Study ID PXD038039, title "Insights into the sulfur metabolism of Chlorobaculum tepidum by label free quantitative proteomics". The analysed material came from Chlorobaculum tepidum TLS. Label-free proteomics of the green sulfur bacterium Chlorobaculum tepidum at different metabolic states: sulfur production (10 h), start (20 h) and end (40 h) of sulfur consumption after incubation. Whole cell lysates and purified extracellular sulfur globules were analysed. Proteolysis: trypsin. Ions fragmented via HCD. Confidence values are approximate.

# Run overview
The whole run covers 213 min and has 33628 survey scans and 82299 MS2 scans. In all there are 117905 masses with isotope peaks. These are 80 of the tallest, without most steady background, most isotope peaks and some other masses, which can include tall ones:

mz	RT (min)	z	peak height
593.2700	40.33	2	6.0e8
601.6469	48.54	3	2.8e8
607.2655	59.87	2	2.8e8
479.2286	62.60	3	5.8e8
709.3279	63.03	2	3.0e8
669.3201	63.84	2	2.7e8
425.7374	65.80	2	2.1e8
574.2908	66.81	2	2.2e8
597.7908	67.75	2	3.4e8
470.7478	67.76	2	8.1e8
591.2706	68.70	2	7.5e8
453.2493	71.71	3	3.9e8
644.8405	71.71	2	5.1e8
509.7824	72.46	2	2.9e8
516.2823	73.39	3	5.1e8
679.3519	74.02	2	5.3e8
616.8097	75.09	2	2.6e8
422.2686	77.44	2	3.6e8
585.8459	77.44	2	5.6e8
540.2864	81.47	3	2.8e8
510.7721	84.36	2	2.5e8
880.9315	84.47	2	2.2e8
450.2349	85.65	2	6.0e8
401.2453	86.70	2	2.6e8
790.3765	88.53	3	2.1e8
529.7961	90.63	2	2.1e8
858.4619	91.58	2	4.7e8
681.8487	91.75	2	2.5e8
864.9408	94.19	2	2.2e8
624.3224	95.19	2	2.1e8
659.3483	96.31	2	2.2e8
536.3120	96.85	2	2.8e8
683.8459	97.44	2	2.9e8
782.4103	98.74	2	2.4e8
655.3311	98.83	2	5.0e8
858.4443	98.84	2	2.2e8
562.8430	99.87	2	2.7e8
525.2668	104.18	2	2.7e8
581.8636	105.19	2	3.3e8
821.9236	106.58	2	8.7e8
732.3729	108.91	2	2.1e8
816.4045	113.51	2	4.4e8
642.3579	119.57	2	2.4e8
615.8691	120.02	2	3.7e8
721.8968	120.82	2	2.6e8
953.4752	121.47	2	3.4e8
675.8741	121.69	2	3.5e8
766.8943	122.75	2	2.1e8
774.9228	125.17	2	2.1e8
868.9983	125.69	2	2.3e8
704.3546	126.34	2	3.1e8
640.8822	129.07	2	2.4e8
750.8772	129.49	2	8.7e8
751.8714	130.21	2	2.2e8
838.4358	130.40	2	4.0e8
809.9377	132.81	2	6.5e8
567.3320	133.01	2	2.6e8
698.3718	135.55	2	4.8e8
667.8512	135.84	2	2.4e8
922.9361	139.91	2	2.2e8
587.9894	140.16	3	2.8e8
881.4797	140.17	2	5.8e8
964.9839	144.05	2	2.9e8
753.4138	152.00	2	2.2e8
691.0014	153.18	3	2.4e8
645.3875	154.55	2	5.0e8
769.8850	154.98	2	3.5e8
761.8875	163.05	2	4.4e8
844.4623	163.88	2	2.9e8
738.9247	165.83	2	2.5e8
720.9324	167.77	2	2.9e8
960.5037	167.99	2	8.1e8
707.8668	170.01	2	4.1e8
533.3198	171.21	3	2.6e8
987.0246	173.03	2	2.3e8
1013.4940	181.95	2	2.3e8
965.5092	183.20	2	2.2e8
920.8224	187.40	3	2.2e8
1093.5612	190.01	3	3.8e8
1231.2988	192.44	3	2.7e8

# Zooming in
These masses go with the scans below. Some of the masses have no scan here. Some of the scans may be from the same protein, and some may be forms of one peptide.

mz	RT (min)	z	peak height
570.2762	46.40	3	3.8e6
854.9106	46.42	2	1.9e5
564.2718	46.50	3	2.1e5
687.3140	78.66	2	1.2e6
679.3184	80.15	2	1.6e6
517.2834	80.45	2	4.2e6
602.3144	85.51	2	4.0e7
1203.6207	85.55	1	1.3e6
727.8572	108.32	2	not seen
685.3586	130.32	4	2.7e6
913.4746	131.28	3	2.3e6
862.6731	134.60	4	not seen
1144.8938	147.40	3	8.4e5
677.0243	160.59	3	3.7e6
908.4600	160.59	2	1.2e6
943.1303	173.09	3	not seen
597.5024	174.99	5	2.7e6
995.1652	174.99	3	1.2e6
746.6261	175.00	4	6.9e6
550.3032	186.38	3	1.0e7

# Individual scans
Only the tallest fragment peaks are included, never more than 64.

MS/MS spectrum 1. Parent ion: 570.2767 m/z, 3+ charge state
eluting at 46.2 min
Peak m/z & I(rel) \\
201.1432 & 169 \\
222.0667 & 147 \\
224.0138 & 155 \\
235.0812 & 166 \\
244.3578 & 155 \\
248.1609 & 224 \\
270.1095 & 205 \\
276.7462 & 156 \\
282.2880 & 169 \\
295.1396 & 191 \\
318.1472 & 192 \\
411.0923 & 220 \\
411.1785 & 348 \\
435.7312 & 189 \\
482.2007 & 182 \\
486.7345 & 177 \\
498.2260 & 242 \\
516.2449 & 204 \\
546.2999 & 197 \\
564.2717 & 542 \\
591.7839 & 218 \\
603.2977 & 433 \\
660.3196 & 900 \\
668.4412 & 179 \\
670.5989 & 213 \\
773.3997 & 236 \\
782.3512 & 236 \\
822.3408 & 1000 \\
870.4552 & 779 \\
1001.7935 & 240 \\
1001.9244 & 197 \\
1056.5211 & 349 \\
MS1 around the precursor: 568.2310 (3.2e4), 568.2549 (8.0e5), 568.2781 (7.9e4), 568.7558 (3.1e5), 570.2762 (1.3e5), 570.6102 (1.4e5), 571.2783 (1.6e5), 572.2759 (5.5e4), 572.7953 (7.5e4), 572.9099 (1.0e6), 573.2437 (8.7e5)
Assignments: 248.1609 is y2 | 603.2977 is y5 | 660.3196 is y6 | 773.3997 is y7 | 870.4552 is y8 | 435.7312 is y8(2+) | 1056.5211 is y10 | 516.2449 is b6 | 270.1095 is b3-NH3 | 498.2260 is b6-H2O | 318.1472 is b7-H2O(2+) | 822.3408 is b9-NH3 | 411.1785 is b9-H2O(2+) | 564.2717 is prec-H2O(3+)
ID: QGTASAHGEPLGPEETK
ID confidence: very likely
Alternative assignments: -
From: Transketolase (tkt, Q8KBB9)

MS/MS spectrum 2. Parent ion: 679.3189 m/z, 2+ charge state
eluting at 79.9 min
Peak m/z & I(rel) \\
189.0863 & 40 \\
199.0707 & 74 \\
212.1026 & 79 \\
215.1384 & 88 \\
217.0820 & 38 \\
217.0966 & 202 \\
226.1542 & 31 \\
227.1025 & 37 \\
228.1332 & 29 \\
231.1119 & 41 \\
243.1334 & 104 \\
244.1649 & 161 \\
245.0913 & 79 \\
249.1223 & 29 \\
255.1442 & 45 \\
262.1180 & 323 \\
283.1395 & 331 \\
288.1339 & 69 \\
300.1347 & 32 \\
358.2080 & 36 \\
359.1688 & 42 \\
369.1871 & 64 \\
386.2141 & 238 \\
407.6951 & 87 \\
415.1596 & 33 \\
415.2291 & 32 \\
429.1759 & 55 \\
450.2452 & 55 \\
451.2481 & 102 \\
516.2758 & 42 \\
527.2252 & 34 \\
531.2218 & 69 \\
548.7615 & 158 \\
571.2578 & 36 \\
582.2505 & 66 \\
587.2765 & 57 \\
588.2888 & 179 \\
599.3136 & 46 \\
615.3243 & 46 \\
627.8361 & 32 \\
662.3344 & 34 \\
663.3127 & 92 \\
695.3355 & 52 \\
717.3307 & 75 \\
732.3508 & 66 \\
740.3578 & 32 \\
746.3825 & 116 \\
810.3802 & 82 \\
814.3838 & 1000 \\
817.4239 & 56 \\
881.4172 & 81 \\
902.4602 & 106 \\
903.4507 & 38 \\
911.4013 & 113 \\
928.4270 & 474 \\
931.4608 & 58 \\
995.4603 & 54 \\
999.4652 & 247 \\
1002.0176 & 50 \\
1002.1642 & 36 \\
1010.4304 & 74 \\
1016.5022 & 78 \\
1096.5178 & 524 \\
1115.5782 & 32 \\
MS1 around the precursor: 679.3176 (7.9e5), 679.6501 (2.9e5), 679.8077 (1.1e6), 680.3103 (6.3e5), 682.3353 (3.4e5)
Assignments: 386.2141 is y3 | 588.2888 is y4 | 717.3307 is y5 | 814.3838 is y6 | 407.6951 is y6(2+) | 928.4270 is y7 | 999.4652 is y8 | 1096.5178 is y9 | 548.7615 is y9(2+) | 262.1180 is b2 | 359.1688 is b3 | 369.1871 is y3-NH3 | 571.2578 is y4-NH3 | 911.4013 is y7-NH3 | 245.0913 is b2-NH3 | 527.2252 is b5-NH3 | 212.1026 is int. NP | 227.1025 is int. PE | 283.1395 is int. NPA | 300.1347 is int. W(ox)P | 429.1759 is int. PEW(ox)
ID: FNPANPEW(ox)PNR
ID confidence: likely
Alternative assignments: -
From: Transketolase (tkt, Q8KBB9), if the peptide is right

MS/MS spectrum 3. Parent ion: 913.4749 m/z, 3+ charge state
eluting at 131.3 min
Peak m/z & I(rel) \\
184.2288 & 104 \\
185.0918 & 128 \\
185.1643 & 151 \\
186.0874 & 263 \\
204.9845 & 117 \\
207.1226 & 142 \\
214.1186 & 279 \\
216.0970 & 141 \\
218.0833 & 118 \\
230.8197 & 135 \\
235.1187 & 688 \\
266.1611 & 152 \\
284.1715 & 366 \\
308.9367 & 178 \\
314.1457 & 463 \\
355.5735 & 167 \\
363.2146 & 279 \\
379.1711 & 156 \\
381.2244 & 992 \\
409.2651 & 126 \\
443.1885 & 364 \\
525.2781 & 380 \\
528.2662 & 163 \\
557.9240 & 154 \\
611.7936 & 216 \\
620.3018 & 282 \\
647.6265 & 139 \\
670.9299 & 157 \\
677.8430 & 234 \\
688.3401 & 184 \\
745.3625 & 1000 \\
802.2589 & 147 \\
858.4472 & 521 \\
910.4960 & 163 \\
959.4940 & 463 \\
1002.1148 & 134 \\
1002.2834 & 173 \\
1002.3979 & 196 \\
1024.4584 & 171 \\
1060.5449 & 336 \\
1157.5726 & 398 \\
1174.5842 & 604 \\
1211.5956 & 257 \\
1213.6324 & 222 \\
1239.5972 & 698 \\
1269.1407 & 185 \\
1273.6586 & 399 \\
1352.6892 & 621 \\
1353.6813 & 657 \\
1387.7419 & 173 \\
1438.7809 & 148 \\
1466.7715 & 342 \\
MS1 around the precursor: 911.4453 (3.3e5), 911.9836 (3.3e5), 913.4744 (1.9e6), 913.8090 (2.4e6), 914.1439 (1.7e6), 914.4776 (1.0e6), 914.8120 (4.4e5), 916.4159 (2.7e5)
Assignments: 284.1715 is y2 | 381.2244 is y3 | 525.2781 is y5 | 688.3401 is y6 | 745.3625 is y7 | 858.4472 is y8 | 959.4940 is y9 | 1060.5449 is y10 | 1174.5842 is y11 | 1273.6586 is y12 | 186.0874 is b2 | 314.1457 is b3 | 443.1885 is b4 | 1239.5972 is b11 | 620.3018 is b11(2+) | 1352.6892 is b12 | 266.1611 is y2-H2O | 363.2146 is y3-H2O | 611.7936 is b11-NH3(2+) | 1211.5956 is a11 | 185.0918 is int. PS | 207.1226 is int. PH-CO | 214.1186 is int. VN | 216.0970 is int. NT | 235.1187 is int. PH | 379.1711 is int. GSPH | 1353.6813 is b12 13C
ID: NAQEIDDRPSLIIVNTTIGYGSPHK
ID confidence: near certain
Alternative assignments: -
From: Transketolase (tkt, Q8KBB9)

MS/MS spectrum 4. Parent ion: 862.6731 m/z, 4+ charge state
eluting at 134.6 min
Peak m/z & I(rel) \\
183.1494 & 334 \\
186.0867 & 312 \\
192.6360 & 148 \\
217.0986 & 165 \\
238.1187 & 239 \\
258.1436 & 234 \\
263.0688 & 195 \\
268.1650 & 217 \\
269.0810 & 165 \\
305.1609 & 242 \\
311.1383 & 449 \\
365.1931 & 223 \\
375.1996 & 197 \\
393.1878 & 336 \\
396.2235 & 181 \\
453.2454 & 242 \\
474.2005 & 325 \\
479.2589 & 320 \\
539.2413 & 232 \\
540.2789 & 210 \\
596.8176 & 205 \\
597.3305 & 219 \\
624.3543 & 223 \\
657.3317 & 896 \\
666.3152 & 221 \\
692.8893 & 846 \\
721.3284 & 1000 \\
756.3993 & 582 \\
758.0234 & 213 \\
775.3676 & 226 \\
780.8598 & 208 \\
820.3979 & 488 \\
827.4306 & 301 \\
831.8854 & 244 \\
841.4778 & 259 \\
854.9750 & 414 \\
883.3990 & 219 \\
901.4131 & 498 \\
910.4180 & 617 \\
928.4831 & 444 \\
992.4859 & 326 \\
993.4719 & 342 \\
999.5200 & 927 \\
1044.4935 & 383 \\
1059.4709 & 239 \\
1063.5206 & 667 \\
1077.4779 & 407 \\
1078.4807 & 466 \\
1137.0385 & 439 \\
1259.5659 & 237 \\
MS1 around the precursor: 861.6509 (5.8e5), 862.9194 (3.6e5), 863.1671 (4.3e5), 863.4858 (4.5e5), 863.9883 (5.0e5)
Assignments: 375.1996 is y3 | 721.3284 is y7 | 820.3979 is y8 | 992.4859 is y10 | 1063.5206 is y11 | 393.1878 is b4 | 1077.4779 is b10 | 539.2413 is b10(2+) | 780.8598 is b15(2+) | 910.4180 is b18(2+) | 758.0234 is b23(3+) | 657.3317 is y7-CH4SO | 756.3993 is y8-CH4SO | 928.4831 is y10-CH4SO | 999.5200 is y11-CH4SO | 238.1187 is b3-H2O | 1059.4709 is b10-H2O | 901.4131 is b18-H2O(2+) | 365.1931 is a4 | 268.1650 is int. GPL | 396.2235 is int. PLGQ | 453.2454 is int. PLGQG | 1078.4807 is b10 13C
ID: TPGHPEYGHTPGVETTTGPLGQGIATAVGM(ox)AAAER
ID confidence: very likely
Alternative assignments: -
From: Transketolase (tkt, Q8KBB9)

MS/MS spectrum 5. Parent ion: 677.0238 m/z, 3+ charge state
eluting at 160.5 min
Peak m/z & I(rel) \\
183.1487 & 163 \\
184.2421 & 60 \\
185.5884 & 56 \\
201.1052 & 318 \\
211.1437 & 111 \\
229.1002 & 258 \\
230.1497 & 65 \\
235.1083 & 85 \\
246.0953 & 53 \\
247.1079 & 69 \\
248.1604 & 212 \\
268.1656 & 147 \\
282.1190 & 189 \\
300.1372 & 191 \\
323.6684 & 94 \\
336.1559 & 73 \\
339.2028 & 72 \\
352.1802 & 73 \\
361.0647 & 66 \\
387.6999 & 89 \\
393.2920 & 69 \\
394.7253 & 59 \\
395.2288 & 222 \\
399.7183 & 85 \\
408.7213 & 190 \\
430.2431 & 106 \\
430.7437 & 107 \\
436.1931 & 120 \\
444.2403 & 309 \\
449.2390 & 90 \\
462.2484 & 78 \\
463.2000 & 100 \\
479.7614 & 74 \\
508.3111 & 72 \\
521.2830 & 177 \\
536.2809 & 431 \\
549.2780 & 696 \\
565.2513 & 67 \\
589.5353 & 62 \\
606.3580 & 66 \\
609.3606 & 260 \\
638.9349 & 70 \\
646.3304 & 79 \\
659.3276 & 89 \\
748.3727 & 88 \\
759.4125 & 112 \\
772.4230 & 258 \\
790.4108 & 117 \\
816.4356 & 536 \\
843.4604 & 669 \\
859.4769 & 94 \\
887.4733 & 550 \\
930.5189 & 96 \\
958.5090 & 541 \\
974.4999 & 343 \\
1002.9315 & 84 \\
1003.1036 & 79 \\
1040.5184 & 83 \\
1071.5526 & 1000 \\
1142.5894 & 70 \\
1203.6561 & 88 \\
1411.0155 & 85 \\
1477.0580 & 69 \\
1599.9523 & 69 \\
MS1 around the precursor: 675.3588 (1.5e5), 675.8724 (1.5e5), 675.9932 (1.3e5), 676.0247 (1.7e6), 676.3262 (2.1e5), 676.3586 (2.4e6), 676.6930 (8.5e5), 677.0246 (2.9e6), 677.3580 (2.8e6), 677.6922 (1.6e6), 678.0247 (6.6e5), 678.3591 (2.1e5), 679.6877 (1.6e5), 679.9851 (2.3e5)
Assignments: 248.1604 is y2 | 395.2288 is y3 | 508.3111 is y4 | 609.3606 is y5 | 772.4230 is y6 | 843.4604 is y7 | 974.4999 is y8 | 1071.5526 is y9 | 536.2809 is y9(2+) | 1142.5894 is y10 | 282.1190 is b3 | 436.1931 is b5 | 549.2780 is b6 | 646.3304 is b7 | 323.6684 is b7(2+) | 759.4125 is b8 | 816.4356 is b9 | 408.7213 is b9(2+) | 887.4733 is b10 | 444.2403 is b10(2+) | 958.5090 is b11 | 479.7614 is b11(2+) | 230.1497 is y2-H2O | 399.7183 is b9-H2O(2+) | 521.2830 is a6 | 859.4769 is a10 | 930.5189 is a11 | 183.1487 is int. LP-CO | 201.1052 is int. PM-CO | 211.1437 is int. LP | 229.1002 is int. PM | 235.1083 is int. AY | 268.1656 is int. PGL | 300.1372 is int. APM | 336.1559 is int. AYT | 339.2028 is int. PLGA | 449.2390 is int. AYTL | 463.2000 is int. PMAY
ID: SGHPGLPLGAAPMAYTLFTK
ID confidence: near certain
Alternative assignments: -
From: Transketolase (tkt, Q8KBB9)

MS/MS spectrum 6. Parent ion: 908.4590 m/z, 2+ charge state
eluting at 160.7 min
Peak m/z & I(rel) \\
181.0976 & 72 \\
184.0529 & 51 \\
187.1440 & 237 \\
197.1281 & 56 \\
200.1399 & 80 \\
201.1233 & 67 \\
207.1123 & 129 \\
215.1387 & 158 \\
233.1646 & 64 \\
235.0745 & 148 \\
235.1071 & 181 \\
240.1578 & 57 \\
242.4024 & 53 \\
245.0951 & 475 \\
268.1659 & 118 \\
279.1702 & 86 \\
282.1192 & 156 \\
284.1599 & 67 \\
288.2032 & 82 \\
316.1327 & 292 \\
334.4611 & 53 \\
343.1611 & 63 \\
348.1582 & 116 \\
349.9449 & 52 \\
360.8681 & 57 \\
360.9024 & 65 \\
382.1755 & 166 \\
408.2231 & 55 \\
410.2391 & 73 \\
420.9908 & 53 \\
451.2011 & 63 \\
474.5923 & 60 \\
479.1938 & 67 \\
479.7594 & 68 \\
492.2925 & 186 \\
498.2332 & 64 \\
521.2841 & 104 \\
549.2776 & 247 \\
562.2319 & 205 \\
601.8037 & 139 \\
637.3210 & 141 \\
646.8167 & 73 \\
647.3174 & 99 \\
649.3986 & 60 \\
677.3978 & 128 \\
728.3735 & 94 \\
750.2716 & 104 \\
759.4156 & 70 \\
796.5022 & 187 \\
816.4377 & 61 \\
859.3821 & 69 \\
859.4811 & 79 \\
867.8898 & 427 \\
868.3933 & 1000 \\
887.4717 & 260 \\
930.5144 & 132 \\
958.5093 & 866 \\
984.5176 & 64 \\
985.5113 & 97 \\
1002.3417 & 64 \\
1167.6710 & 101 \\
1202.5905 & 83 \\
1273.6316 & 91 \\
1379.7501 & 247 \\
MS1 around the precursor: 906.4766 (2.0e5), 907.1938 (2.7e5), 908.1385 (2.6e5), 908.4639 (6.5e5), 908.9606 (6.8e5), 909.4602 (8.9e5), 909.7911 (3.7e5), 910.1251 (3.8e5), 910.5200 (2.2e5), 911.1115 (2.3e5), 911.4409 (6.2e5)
Against scan 5, the neutral mass is about 213.15 Da lighter. The two peak together, so the shorter may have broken off the longer in the ion source. Recurring here: that scan's b3, b6, b8, b9, b10, b11 and b11(2+).
Assignments: 279.1702 is y2 | 282.1192 is b3 | 549.2776 is b6 | 759.4156 is b8 | 816.4377 is b9 | 887.4717 is b10 | 958.5093 is b11 | 479.7594 is b11(2+) | 1202.5905 is b13 | 601.8037 is b13(2+) | 1273.6316 is b14 | 637.3210 is b14(2+) | 521.2841 is a6 | 859.4811 is a10 | 930.5144 is a11 | 268.1659 is int. PGL | 316.1327 is int. APM(ox) | 410.2391 is int. PLGAA | 479.1938 is int. PM(ox)AY
ID: SGHPGLPLGAAPM(ox)AYTLF
ID confidence: very likely
Alternative assignments: -
From: Transketolase (tkt, Q8KBB9)

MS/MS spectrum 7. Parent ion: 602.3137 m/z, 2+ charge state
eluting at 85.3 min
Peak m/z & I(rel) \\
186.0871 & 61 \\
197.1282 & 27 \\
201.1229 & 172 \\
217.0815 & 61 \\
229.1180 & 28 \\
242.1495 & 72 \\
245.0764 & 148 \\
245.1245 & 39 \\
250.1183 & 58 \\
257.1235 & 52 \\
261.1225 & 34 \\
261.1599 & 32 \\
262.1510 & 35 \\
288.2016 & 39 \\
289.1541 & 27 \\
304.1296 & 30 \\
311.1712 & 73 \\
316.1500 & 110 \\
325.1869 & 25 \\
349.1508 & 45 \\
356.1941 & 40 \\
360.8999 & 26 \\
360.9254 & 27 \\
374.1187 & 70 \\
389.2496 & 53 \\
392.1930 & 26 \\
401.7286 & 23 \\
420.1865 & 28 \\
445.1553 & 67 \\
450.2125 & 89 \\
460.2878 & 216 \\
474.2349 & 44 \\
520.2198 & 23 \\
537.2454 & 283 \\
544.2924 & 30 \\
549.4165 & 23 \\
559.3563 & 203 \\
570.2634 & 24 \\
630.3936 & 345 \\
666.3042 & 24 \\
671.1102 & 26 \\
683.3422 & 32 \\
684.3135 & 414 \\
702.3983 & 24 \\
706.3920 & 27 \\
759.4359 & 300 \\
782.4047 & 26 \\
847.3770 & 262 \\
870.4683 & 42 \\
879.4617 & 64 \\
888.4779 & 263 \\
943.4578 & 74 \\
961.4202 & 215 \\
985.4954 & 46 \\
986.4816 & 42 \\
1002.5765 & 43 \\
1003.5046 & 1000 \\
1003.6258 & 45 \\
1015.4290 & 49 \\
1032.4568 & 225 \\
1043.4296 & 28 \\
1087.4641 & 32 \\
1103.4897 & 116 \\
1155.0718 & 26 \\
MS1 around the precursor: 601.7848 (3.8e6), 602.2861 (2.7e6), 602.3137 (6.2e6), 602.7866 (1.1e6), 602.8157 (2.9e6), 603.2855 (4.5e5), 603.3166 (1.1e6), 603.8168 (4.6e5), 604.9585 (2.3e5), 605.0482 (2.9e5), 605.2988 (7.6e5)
Assignments: 288.2016 is y2 | 389.2496 is y3 | 460.2878 is y4 | 559.3563 is y5 | 630.3936 is y6 | 759.4359 is y7 | 888.4779 is y8 | 1003.5046 is y9 | 201.1229 is b2 | 316.1500 is b3 | 870.4683 is y8-H2O | 985.4954 is y9-H2O | 986.4816 is y9-NH3 | 217.0815 is int. DE-CO | 229.1180 is int. ID | 245.0764 is int. DE | 374.1187 is int. DEE | 445.1553 is int. DEEA
ID: SIDEEAVATIR
ID confidence: near certain
Alternative assignments: -
From: Transketolase (tkt, Q8KBB9)
Probably mixed in: VAANYFSGMSR, 2+, precursor 601.78. Ions: 242.1495 is b3 | 262.1510 is y2 | 356.1941 is b4 | 450.2125 is y4 | 537.2454 is y5 | 684.3135 is y6 | 847.3770 is y7 | 961.4202 is y8 | 1032.4568 is y9 | 1103.4897 is y10

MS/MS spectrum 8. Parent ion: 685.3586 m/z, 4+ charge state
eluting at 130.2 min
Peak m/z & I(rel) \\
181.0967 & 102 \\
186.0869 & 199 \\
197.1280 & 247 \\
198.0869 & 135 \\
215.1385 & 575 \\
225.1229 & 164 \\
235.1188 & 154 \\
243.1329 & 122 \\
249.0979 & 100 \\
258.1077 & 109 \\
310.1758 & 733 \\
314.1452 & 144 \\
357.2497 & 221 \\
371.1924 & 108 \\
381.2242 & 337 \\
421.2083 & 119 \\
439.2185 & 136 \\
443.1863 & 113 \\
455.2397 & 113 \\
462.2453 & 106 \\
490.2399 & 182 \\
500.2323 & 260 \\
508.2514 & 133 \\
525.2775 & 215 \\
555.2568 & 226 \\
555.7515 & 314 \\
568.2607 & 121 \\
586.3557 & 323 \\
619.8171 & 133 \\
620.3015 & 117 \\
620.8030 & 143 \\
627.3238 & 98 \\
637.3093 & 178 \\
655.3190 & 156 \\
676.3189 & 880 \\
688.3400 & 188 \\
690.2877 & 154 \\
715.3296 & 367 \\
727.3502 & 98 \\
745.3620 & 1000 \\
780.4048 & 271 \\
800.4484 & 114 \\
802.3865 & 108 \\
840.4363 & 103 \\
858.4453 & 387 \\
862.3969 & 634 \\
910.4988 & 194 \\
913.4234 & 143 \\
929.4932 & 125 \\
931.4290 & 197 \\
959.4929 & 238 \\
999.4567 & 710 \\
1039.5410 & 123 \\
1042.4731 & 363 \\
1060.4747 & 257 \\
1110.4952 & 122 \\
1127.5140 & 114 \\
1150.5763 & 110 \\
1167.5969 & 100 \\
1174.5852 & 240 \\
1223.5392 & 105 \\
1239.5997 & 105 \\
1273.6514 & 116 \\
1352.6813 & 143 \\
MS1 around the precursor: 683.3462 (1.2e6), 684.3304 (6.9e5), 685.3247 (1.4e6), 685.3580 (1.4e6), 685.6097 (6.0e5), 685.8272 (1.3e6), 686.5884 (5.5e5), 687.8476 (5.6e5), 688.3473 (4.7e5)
Same neutral mass as scan 3, at another charge. The peaks in common include that scan's y3, y5, y6, y7, y8, y9, y11 and y12.
Assignments: 381.2242 is y3 | 525.2775 is y5 | 688.3400 is y6 | 745.3620 is y7 | 858.4453 is y8 | 959.4929 is y9 | 1174.5852 is y11 | 1273.6514 is y12 | 186.0869 is b2 | 314.1452 is b3 | 443.1863 is b4 | 1239.5997 is b11 | 620.3015 is b11(2+) | 1352.6813 is b12 | 508.2514 is y5-NH3 | 727.3502 is y7-H2O | 840.4363 is y8-H2O | 371.1924 is int. QEI | 620.8030 is b11(2+) 13C
ID: NAQEIDDRPSLIIVNTTIGYGSPHK
ID confidence: near certain
Alternative assignments: -
From: Transketolase (tkt, Q8KBB9)
Probably mixed in: FVHAPEVITMEDVPATAVK, 3+, precursor 685.36. Ions: 455.2397 is b4 | 586.3557 is y6 | 780.4048 is b7 | 800.4484 is y8 | 929.4932 is y9

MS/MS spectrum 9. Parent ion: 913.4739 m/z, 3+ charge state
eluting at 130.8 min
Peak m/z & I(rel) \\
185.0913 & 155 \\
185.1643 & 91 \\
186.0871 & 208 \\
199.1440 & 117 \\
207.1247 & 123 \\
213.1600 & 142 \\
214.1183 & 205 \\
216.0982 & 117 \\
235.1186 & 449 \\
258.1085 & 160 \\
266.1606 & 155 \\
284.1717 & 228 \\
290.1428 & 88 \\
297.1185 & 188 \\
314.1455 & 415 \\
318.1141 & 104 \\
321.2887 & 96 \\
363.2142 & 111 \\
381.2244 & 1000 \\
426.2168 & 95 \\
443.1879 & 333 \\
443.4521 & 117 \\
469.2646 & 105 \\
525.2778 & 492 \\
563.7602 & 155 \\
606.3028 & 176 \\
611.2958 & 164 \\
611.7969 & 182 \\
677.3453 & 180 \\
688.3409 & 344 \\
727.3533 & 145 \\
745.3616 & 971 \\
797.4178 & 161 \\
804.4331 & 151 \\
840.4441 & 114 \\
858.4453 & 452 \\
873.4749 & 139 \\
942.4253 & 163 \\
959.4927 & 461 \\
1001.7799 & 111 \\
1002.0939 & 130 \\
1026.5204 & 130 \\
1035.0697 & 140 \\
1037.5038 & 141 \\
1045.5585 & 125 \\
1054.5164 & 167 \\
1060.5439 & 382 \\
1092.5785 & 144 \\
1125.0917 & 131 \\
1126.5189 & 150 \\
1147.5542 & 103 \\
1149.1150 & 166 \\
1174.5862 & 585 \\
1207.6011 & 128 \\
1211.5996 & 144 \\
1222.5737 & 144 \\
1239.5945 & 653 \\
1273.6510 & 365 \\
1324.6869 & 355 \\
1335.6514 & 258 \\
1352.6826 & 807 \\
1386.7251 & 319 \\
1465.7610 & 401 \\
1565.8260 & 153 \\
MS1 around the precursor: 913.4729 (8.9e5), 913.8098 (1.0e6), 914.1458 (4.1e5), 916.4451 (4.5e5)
Same precursor as scan 3. Shared peaks include that scan's y5, y6, y7, y8, y9, y10, y11 and y12.
Assignments: 284.1717 is y2 | 381.2244 is y3 | 525.2778 is y5 | 688.3409 is y6 | 745.3616 is y7 | 858.4453 is y8 | 959.4927 is y9 | 1060.5439 is y10 | 1174.5862 is y11 | 1273.6510 is y12 | 1386.7251 is y13 | 186.0871 is b2 | 314.1455 is b3 | 443.1879 is b4 | 942.4253 is b8 | 1126.5189 is b10 | 563.7602 is b10(2+) | 1239.5945 is b11 | 1352.6826 is b12 | 1465.7610 is b13 | 266.1606 is y2-H2O | 363.2142 is y3-H2O | 727.3533 is y7-H2O | 297.1185 is b3-NH3 | 1222.5737 is b11-NH3 | 611.2958 is b11-H2O(2+) | 1335.6514 is b12-NH3 | 1211.5996 is a11 | 1324.6869 is a12 | 185.0913 is int. PS | 185.1643 is int. IV-CO | 207.1247 is int. PH-CO | 213.1600 is int. IV | 214.1183 is int. VN | 216.0982 is int. NT | 235.1186 is int. PH | 258.1085 is int. QE | 611.7969 is b11-H2O(2+) 13C
ID: NAQEIDDRPSLIIVNTTIGYGSPHK
ID confidence: near certain
Alternative assignments: -
From: Transketolase (tkt, Q8KBB9)

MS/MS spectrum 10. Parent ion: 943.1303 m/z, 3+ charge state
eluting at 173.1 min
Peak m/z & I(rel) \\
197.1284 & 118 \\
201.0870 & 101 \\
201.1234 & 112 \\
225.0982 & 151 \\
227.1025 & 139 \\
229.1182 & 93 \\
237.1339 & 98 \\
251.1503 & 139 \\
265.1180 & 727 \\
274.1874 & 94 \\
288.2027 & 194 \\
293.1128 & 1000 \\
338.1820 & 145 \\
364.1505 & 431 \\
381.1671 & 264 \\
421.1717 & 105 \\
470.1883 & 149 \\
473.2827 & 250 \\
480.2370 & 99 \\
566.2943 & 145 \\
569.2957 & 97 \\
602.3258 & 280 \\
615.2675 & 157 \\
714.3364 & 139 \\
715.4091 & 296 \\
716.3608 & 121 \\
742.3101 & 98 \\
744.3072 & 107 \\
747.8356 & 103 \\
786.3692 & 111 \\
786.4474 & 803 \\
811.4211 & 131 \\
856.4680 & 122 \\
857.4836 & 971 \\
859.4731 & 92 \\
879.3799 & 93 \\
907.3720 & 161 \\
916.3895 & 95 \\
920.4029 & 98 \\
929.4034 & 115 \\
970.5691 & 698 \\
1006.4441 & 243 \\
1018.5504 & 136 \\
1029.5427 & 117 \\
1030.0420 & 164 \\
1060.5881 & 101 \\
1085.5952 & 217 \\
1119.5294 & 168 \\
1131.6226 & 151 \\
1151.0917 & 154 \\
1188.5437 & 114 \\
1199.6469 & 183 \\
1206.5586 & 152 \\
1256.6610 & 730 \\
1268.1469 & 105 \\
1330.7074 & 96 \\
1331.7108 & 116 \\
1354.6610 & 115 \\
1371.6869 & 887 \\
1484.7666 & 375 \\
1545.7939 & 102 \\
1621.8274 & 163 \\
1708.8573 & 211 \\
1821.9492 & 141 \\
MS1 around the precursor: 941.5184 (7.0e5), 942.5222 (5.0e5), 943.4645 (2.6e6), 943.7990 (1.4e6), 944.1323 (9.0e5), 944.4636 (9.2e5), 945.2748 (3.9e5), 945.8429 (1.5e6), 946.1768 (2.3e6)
Assignments: 274.1874 is y2 | 473.2827 is y4 | 602.3258 is y5 | 715.4091 is y6 | 786.4474 is y7 | 857.4836 is y8 | 970.5691 is y9 | 1085.5952 is y10 | 1199.6469 is y11 | 1256.6610 is y12 | 1371.6869 is y13 | 1484.7666 is y14 | 1621.8274 is y15 | 811.4211 is y15(2+) | 1708.8573 is y16 | 1821.9492 is y17 | 1029.5427 is y19(2+) | 1151.0917 is y21(2+) | 1268.1469 is y23(2+) | 293.1128 is b2 | 364.1505 is b3 | 907.3720 is b7 | 1006.4441 is b8 | 1119.5294 is b9 | 1206.5586 is b10 | 786.3692 is b13(2+) | 1354.6610 is y13-NH3 | 1188.5437 is b10-H2O | 920.4029 is b16-H2O(2+) | 265.1180 is a2 | 879.3799 is a7 | 201.0870 is int. EA | 201.1234 is int. LS | 225.0982 is int. SH | 229.1182 is int. ID | 237.1339 is int. HV | 251.1503 is int. HI | 338.1820 is int. LSH | 381.1671 is int. GWH | 421.1717 is int. EAYG | 480.2370 is int. GWHV | 1030.0420 is y19(2+) 13C
ID: YEAYGWHVLSHIDGNDLAAIEQAVR
ID confidence: near certain
Alternative assignments: -
From: Transketolase (tkt, Q8KBB9)

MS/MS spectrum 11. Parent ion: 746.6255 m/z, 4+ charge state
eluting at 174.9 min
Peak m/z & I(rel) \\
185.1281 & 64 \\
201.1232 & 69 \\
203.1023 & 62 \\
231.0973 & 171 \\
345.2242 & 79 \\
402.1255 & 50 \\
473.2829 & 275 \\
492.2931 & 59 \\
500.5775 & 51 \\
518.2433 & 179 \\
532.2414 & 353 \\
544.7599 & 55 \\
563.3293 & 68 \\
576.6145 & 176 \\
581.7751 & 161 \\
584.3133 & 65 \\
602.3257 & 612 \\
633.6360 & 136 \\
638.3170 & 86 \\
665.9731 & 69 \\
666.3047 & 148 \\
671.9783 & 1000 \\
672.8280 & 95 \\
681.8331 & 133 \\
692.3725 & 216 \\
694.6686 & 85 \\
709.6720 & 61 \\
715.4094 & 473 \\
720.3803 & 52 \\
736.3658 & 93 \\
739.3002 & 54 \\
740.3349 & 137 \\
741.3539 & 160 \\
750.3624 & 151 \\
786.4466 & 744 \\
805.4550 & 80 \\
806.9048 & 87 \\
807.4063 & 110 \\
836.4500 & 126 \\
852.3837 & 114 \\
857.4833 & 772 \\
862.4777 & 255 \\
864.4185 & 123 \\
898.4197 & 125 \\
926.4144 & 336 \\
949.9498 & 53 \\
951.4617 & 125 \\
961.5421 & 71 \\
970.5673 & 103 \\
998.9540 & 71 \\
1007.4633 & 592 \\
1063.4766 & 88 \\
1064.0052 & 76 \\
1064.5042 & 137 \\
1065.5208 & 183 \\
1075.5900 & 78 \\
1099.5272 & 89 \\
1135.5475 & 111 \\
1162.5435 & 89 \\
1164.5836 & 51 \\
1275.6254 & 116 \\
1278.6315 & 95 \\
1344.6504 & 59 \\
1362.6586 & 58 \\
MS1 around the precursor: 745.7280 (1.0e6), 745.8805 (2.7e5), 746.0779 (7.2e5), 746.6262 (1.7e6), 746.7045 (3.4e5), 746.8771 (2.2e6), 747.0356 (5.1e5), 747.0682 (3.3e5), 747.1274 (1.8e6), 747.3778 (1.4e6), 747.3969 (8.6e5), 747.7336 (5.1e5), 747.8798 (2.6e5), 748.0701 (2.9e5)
Against scan 10, the neutral mass is about 156.10 Da heavier. Shared peaks include scan 10's y4, y5, y6, y7, y8 and y9. Shifted by that mass, divided by the ion's charge: scan 10's b7 to 1063.4766 (b8 here), b8 to 1162.5435 (b9 here), b9 to 1275.6254 (b10 here), b10 to 1362.6586 (b11 here), b13(2+) to 864.4185 (b14(2+) here).
Assignments: 345.2242 is y3 | 473.2829 is y4 | 602.3257 is y5 | 715.4094 is y6 | 786.4466 is y7 | 857.4833 is y8 | 970.5673 is y9 | 740.3349 is b6 | 926.4144 is b7 | 1063.4766 is b8 | 532.2414 is b8(2+) | 1162.5435 is b9 | 581.7751 is b9(2+) | 1275.6254 is b10 | 638.3170 is b10(2+) | 1362.6586 is b11 | 681.8331 is b11(2+) | 750.3624 is b12(2+) | 500.5775 is b12(3+) | 806.9048 is b13(2+) | 864.4185 is b14(2+) | 576.6145 is b14(3+) | 949.9498 is b16(2+) | 633.6360 is b16(3+) | 1007.4633 is b17(2+) | 671.9783 is b17(3+) | 1064.0052 is b18(2+) | 709.6720 is b18(3+) | 1099.5272 is b19(2+) | 584.3133 is y5-H2O | 1344.6504 is b11-H2O | 672.8280 is b11-H2O(2+) | 741.3539 is b12-H2O(2+) | 998.9540 is b17-NH3(2+) | 898.4197 is a7 | 185.1281 is int. LA | 201.1232 is int. LS | 402.1255 is int. DGND | 807.4063 is b13(2+) 13C | 1064.5042 is b18(2+) 13C
ID: RYEAYGWHVLSHIDGNDLAAIEQAVR
ID confidence: near certain
Alternative assignments: -
From: Transketolase (tkt, Q8KBB9)

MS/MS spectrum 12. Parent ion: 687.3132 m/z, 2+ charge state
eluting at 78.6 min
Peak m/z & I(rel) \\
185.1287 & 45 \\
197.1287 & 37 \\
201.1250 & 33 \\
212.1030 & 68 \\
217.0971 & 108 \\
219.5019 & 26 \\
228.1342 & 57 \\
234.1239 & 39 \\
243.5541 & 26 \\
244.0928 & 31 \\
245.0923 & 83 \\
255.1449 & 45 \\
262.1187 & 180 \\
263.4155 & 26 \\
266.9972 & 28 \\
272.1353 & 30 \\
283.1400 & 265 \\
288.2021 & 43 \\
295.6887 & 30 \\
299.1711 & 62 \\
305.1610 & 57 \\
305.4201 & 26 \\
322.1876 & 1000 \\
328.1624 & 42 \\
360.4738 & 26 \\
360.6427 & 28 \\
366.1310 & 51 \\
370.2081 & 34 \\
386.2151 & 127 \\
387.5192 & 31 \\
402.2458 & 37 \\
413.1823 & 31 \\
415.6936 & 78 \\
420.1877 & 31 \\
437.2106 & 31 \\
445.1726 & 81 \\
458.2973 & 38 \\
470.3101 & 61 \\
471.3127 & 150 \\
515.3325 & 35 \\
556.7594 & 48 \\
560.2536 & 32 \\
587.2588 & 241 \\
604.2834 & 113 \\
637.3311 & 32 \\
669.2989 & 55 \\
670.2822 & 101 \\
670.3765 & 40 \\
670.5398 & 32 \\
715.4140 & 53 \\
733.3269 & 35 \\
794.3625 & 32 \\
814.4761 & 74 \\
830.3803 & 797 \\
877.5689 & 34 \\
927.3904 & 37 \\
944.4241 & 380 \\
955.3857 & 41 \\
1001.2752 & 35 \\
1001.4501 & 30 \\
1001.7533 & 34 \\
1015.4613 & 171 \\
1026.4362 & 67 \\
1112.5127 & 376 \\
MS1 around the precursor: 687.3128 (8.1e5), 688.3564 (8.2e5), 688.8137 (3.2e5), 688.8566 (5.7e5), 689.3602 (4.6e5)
Assignments: 386.2151 is y3 | 604.2834 is y4 | 733.3269 is y5 | 830.3803 is y6 | 415.6936 is y6(2+) | 944.4241 is y7 | 1015.4613 is y8 | 1112.5127 is y9 | 556.7594 is y9(2+) | 262.1187 is b2 | 272.1353 is y2-NH3 | 587.2588 is y4-NH3 | 927.3904 is y7-NH3 | 245.0923 is b2-NH3 | 413.1823 is b4-NH3 | 234.1239 is a2 | 212.1030 is int. NP | 283.1400 is int. NPA | 445.1726 is int. PEW(diox)
ID: FNPANPEW(diox)PNR
ID confidence: very likely
Alternative assignments: -
From: Transketolase (tkt, Q8KBB9)

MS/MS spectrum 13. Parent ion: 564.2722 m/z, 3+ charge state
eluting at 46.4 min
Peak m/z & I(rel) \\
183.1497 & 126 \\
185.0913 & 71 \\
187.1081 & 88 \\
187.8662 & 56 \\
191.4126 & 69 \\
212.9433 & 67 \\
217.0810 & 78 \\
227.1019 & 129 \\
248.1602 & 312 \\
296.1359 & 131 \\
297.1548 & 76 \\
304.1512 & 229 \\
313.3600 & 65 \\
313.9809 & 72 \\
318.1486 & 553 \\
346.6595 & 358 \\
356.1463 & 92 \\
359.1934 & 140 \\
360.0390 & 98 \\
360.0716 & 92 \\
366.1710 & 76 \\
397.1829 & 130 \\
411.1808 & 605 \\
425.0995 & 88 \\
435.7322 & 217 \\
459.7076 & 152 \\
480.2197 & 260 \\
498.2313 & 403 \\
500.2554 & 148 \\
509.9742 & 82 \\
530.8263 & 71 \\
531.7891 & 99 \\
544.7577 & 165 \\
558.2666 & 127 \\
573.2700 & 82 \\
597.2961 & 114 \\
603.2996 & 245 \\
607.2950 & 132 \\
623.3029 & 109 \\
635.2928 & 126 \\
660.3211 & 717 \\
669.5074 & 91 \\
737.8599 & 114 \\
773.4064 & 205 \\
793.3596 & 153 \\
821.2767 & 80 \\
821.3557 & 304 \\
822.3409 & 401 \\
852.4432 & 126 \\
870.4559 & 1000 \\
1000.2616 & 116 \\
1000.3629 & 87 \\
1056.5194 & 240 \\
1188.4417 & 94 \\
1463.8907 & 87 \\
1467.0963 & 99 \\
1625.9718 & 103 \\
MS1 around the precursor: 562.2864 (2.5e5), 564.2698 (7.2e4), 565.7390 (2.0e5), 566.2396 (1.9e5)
Against scan 1, the neutral mass is about 18.01 Da lighter. The peaks in common include that scan's y2, y5, y6, y7, y8, y8(2+) and y10. Shifted by that mass: that scan's b6 to 498.2313.
Assignments: 248.1602 is y2 | 603.2996 is y5 | 660.3211 is y6 | 773.4064 is y7 | 870.4559 is y8 | 435.7322 is y8(2+) | 500.2554 is y9(2+) | 1056.5194 is y10 | 597.2961 is y11(2+) | 498.2313 is b6 | 635.2928 is b7 | 318.1486 is b7(2+) | 346.6595 is b8(2+) | 821.3557 is b9 | 411.1808 is b9(2+) | 459.7076 is b10(2+) | 544.7577 is b12(2+) | 359.1934 is y3-H2O | 852.4432 is y8-H2O | 480.2197 is b6-H2O | 607.2950 is a7 | 793.3596 is a9 | 558.2666 is prec-H2O(3+) | 227.1019 is int. EP | 296.1359 is int. SAH | 356.1463 is int. PEE | 623.3029 is int. PLGPEE
ID: QGT(-h2o)ASAHGEPLGPEETK
ID confidence: toss-up
Alternative assignments: QGTAS(-h2o)AHGEPLGPEETK [long shot]
From: Transketolase (tkt, Q8KBB9)

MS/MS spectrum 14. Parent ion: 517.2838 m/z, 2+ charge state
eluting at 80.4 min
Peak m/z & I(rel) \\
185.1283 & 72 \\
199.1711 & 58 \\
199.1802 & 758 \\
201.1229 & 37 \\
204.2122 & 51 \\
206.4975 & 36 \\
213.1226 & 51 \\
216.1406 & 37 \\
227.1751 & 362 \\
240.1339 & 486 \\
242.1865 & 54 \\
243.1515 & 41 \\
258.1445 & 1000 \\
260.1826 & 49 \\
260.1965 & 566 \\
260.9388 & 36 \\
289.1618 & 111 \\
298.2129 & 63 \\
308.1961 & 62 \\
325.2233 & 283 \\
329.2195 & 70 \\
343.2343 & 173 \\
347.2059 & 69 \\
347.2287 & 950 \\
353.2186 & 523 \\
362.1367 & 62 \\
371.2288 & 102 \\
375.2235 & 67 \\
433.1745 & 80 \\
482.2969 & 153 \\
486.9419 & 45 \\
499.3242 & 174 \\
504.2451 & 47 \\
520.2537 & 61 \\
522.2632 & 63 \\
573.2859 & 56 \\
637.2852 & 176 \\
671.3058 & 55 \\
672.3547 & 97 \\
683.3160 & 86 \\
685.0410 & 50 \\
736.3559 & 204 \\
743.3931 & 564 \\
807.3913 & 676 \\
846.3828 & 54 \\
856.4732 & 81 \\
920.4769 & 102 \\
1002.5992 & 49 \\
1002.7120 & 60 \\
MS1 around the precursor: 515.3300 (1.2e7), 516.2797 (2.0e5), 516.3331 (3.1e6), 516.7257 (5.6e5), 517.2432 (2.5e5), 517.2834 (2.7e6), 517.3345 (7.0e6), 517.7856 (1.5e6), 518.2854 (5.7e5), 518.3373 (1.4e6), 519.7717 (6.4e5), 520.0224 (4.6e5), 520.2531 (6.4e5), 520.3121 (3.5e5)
Assignments: 375.2235 is y3 | 522.2632 is y4 | 637.2852 is y5 | 736.3559 is y6 | 807.3913 is y7 | 920.4769 is y8 | 227.1751 is b2 | 298.2129 is b3 | 258.1445 is y2-H2O | 504.2451 is y4-H2O | 573.2859 is y5-CH4SO | 672.3547 is y6-CH4SO | 743.3931 is y7-CH4SO | 856.4732 is y8-CH4SO | 199.1802 is a2 | 362.1367 is int. VDM(ox) | 433.1745 is int. AVDM(ox)
ID: LLAVDM(ox)VEK
ID confidence: near certain
Alternative assignments: -
From: Transketolase (tkt, Q8KBB9)

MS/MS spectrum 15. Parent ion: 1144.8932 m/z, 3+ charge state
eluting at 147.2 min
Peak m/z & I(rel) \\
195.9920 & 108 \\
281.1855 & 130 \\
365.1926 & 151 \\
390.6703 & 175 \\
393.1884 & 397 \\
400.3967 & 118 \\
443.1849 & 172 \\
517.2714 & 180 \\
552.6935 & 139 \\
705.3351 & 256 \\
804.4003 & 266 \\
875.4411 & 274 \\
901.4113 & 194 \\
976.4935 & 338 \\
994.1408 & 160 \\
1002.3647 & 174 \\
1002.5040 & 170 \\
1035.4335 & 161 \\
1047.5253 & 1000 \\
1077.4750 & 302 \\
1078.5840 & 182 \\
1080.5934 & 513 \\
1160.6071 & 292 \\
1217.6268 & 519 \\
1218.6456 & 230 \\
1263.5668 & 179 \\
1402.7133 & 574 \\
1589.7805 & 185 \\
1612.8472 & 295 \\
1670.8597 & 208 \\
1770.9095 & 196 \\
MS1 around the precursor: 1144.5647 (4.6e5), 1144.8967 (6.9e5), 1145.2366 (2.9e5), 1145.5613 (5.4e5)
Assignments: 517.2714 is y5 | 705.3351 is y7 | 804.4003 is y8 | 875.4411 is y9 | 976.4935 is y10 | 1047.5253 is y11 | 1160.6071 is y12 | 1217.6268 is y13 | 1402.7133 is y15 | 1612.8472 is y17 | 1770.9095 is y19 | 393.1884 is b4 | 1077.4750 is b10 | 901.4113 is b18-H2O(2+) | 365.1926 is a4
ID: TPGHPEYGHTPGVETTTGPLGQGIATAVGMAAAER via the M+1 peak
ID confidence: very likely
Alternative assignments: -
From: Transketolase (tkt, Q8KBB9)

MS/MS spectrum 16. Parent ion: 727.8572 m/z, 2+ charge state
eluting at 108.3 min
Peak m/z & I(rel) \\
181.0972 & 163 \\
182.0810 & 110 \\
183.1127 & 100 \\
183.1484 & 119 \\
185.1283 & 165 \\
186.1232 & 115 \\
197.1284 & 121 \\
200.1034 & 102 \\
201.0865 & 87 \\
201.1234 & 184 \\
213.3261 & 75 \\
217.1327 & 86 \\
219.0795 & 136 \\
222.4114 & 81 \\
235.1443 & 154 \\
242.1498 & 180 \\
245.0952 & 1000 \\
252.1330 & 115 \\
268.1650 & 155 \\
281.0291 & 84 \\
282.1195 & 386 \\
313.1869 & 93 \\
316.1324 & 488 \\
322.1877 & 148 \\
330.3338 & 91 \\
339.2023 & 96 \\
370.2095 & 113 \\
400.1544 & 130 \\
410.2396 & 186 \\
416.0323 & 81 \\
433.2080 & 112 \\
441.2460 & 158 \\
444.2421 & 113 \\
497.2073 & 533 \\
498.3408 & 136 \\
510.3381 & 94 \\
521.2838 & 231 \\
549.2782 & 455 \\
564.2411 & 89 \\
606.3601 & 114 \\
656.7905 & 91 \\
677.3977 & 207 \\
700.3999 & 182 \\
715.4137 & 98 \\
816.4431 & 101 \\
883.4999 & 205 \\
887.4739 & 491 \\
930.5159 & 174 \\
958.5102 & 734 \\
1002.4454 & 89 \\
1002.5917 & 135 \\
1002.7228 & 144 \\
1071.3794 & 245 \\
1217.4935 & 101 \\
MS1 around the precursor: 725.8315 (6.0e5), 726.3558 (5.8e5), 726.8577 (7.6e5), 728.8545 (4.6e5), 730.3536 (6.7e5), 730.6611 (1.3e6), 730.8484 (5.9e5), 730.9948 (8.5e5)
Compared with scan 6, this peptide measures about 361.20 Da lighter. The peaks in common include that scan's b3, b6, b9, b10 and b11.
Assignments: 182.0810 is y1 | 400.1544 is y3 | 497.2073 is y4 | 282.1195 is b3 | 549.2782 is b6 | 816.4431 is b9 | 887.4739 is b10 | 444.2421 is b10(2+) | 958.5102 is b11 | 433.2080 is y4-CH4SO | 521.2838 is a6 | 930.5159 is a11 | 200.1034 is int. GAA | 242.1498 is int. LGA | 268.1650 is int. PGL | 313.1869 is int. LGAA | 316.1324 is int. APM(ox) | 339.2023 is int. PLGA | 410.2396 is int. PLGAA
ID: SGHPGLPLGAAPM(ox)AY
ID confidence: near certain
Alternative assignments: -
From: Transketolase (tkt, Q8KBB9)

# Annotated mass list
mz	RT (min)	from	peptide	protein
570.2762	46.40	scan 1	QGTASAHGEPLGPEETK	tkt
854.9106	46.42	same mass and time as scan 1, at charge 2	QGTASAHGEPLGPEETK	tkt
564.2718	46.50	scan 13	QGT(-h2o)ASAHGEPLGPEETK (site uncertain)	tkt
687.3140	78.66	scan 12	FNPANPEW(diox)PNR	tkt
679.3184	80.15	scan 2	FNPANPEW(ox)PNR (uncertain)	tkt, if the peptide is right
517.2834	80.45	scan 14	LLAVDM(ox)VEK	tkt
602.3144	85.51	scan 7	SIDEEAVATIR	tkt
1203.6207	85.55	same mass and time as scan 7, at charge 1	SIDEEAVATIR	tkt
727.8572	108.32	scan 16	SGHPGLPLGAAPM(ox)AY	tkt
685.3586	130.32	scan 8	NAQEIDDRPSLIIVNTTIGYGSPHK	tkt
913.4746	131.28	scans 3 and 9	NAQEIDDRPSLIIVNTTIGYGSPHK	tkt
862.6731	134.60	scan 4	TPGHPEYGHTPGVETTTGPLGQGIATAVGM(ox)AAAER	tkt
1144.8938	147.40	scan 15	TPGHPEYGHTPGVETTTGPLGQGIATAVGMAAAER via the M+1 peak	tkt
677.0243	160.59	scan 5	SGHPGLPLGAAPMAYTLFTK	tkt
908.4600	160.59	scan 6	SGHPGLPLGAAPM(ox)AYTLF	tkt
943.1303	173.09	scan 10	YEAYGWHVLSHIDGNDLAAIEQAVR	tkt
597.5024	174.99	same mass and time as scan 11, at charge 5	RYEAYGWHVLSHIDGNDLAAIEQAVR	tkt
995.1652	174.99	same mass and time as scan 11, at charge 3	RYEAYGWHVLSHIDGNDLAAIEQAVR	tkt
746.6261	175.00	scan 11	RYEAYGWHVLSHIDGNDLAAIEQAVR	tkt
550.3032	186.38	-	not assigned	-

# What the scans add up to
- Scans 1, 3, 4, 5, 6, 7, 8, 9, 10, 11, 12, 13, 14, 15 and 16: 11 peptides of Transketolase (tkt, Q8KBB9). These scans cover residues 23-42, 45-64, 68-78, 118-152 and 225-292 of its 688 residues. Scan 2 may belong here too.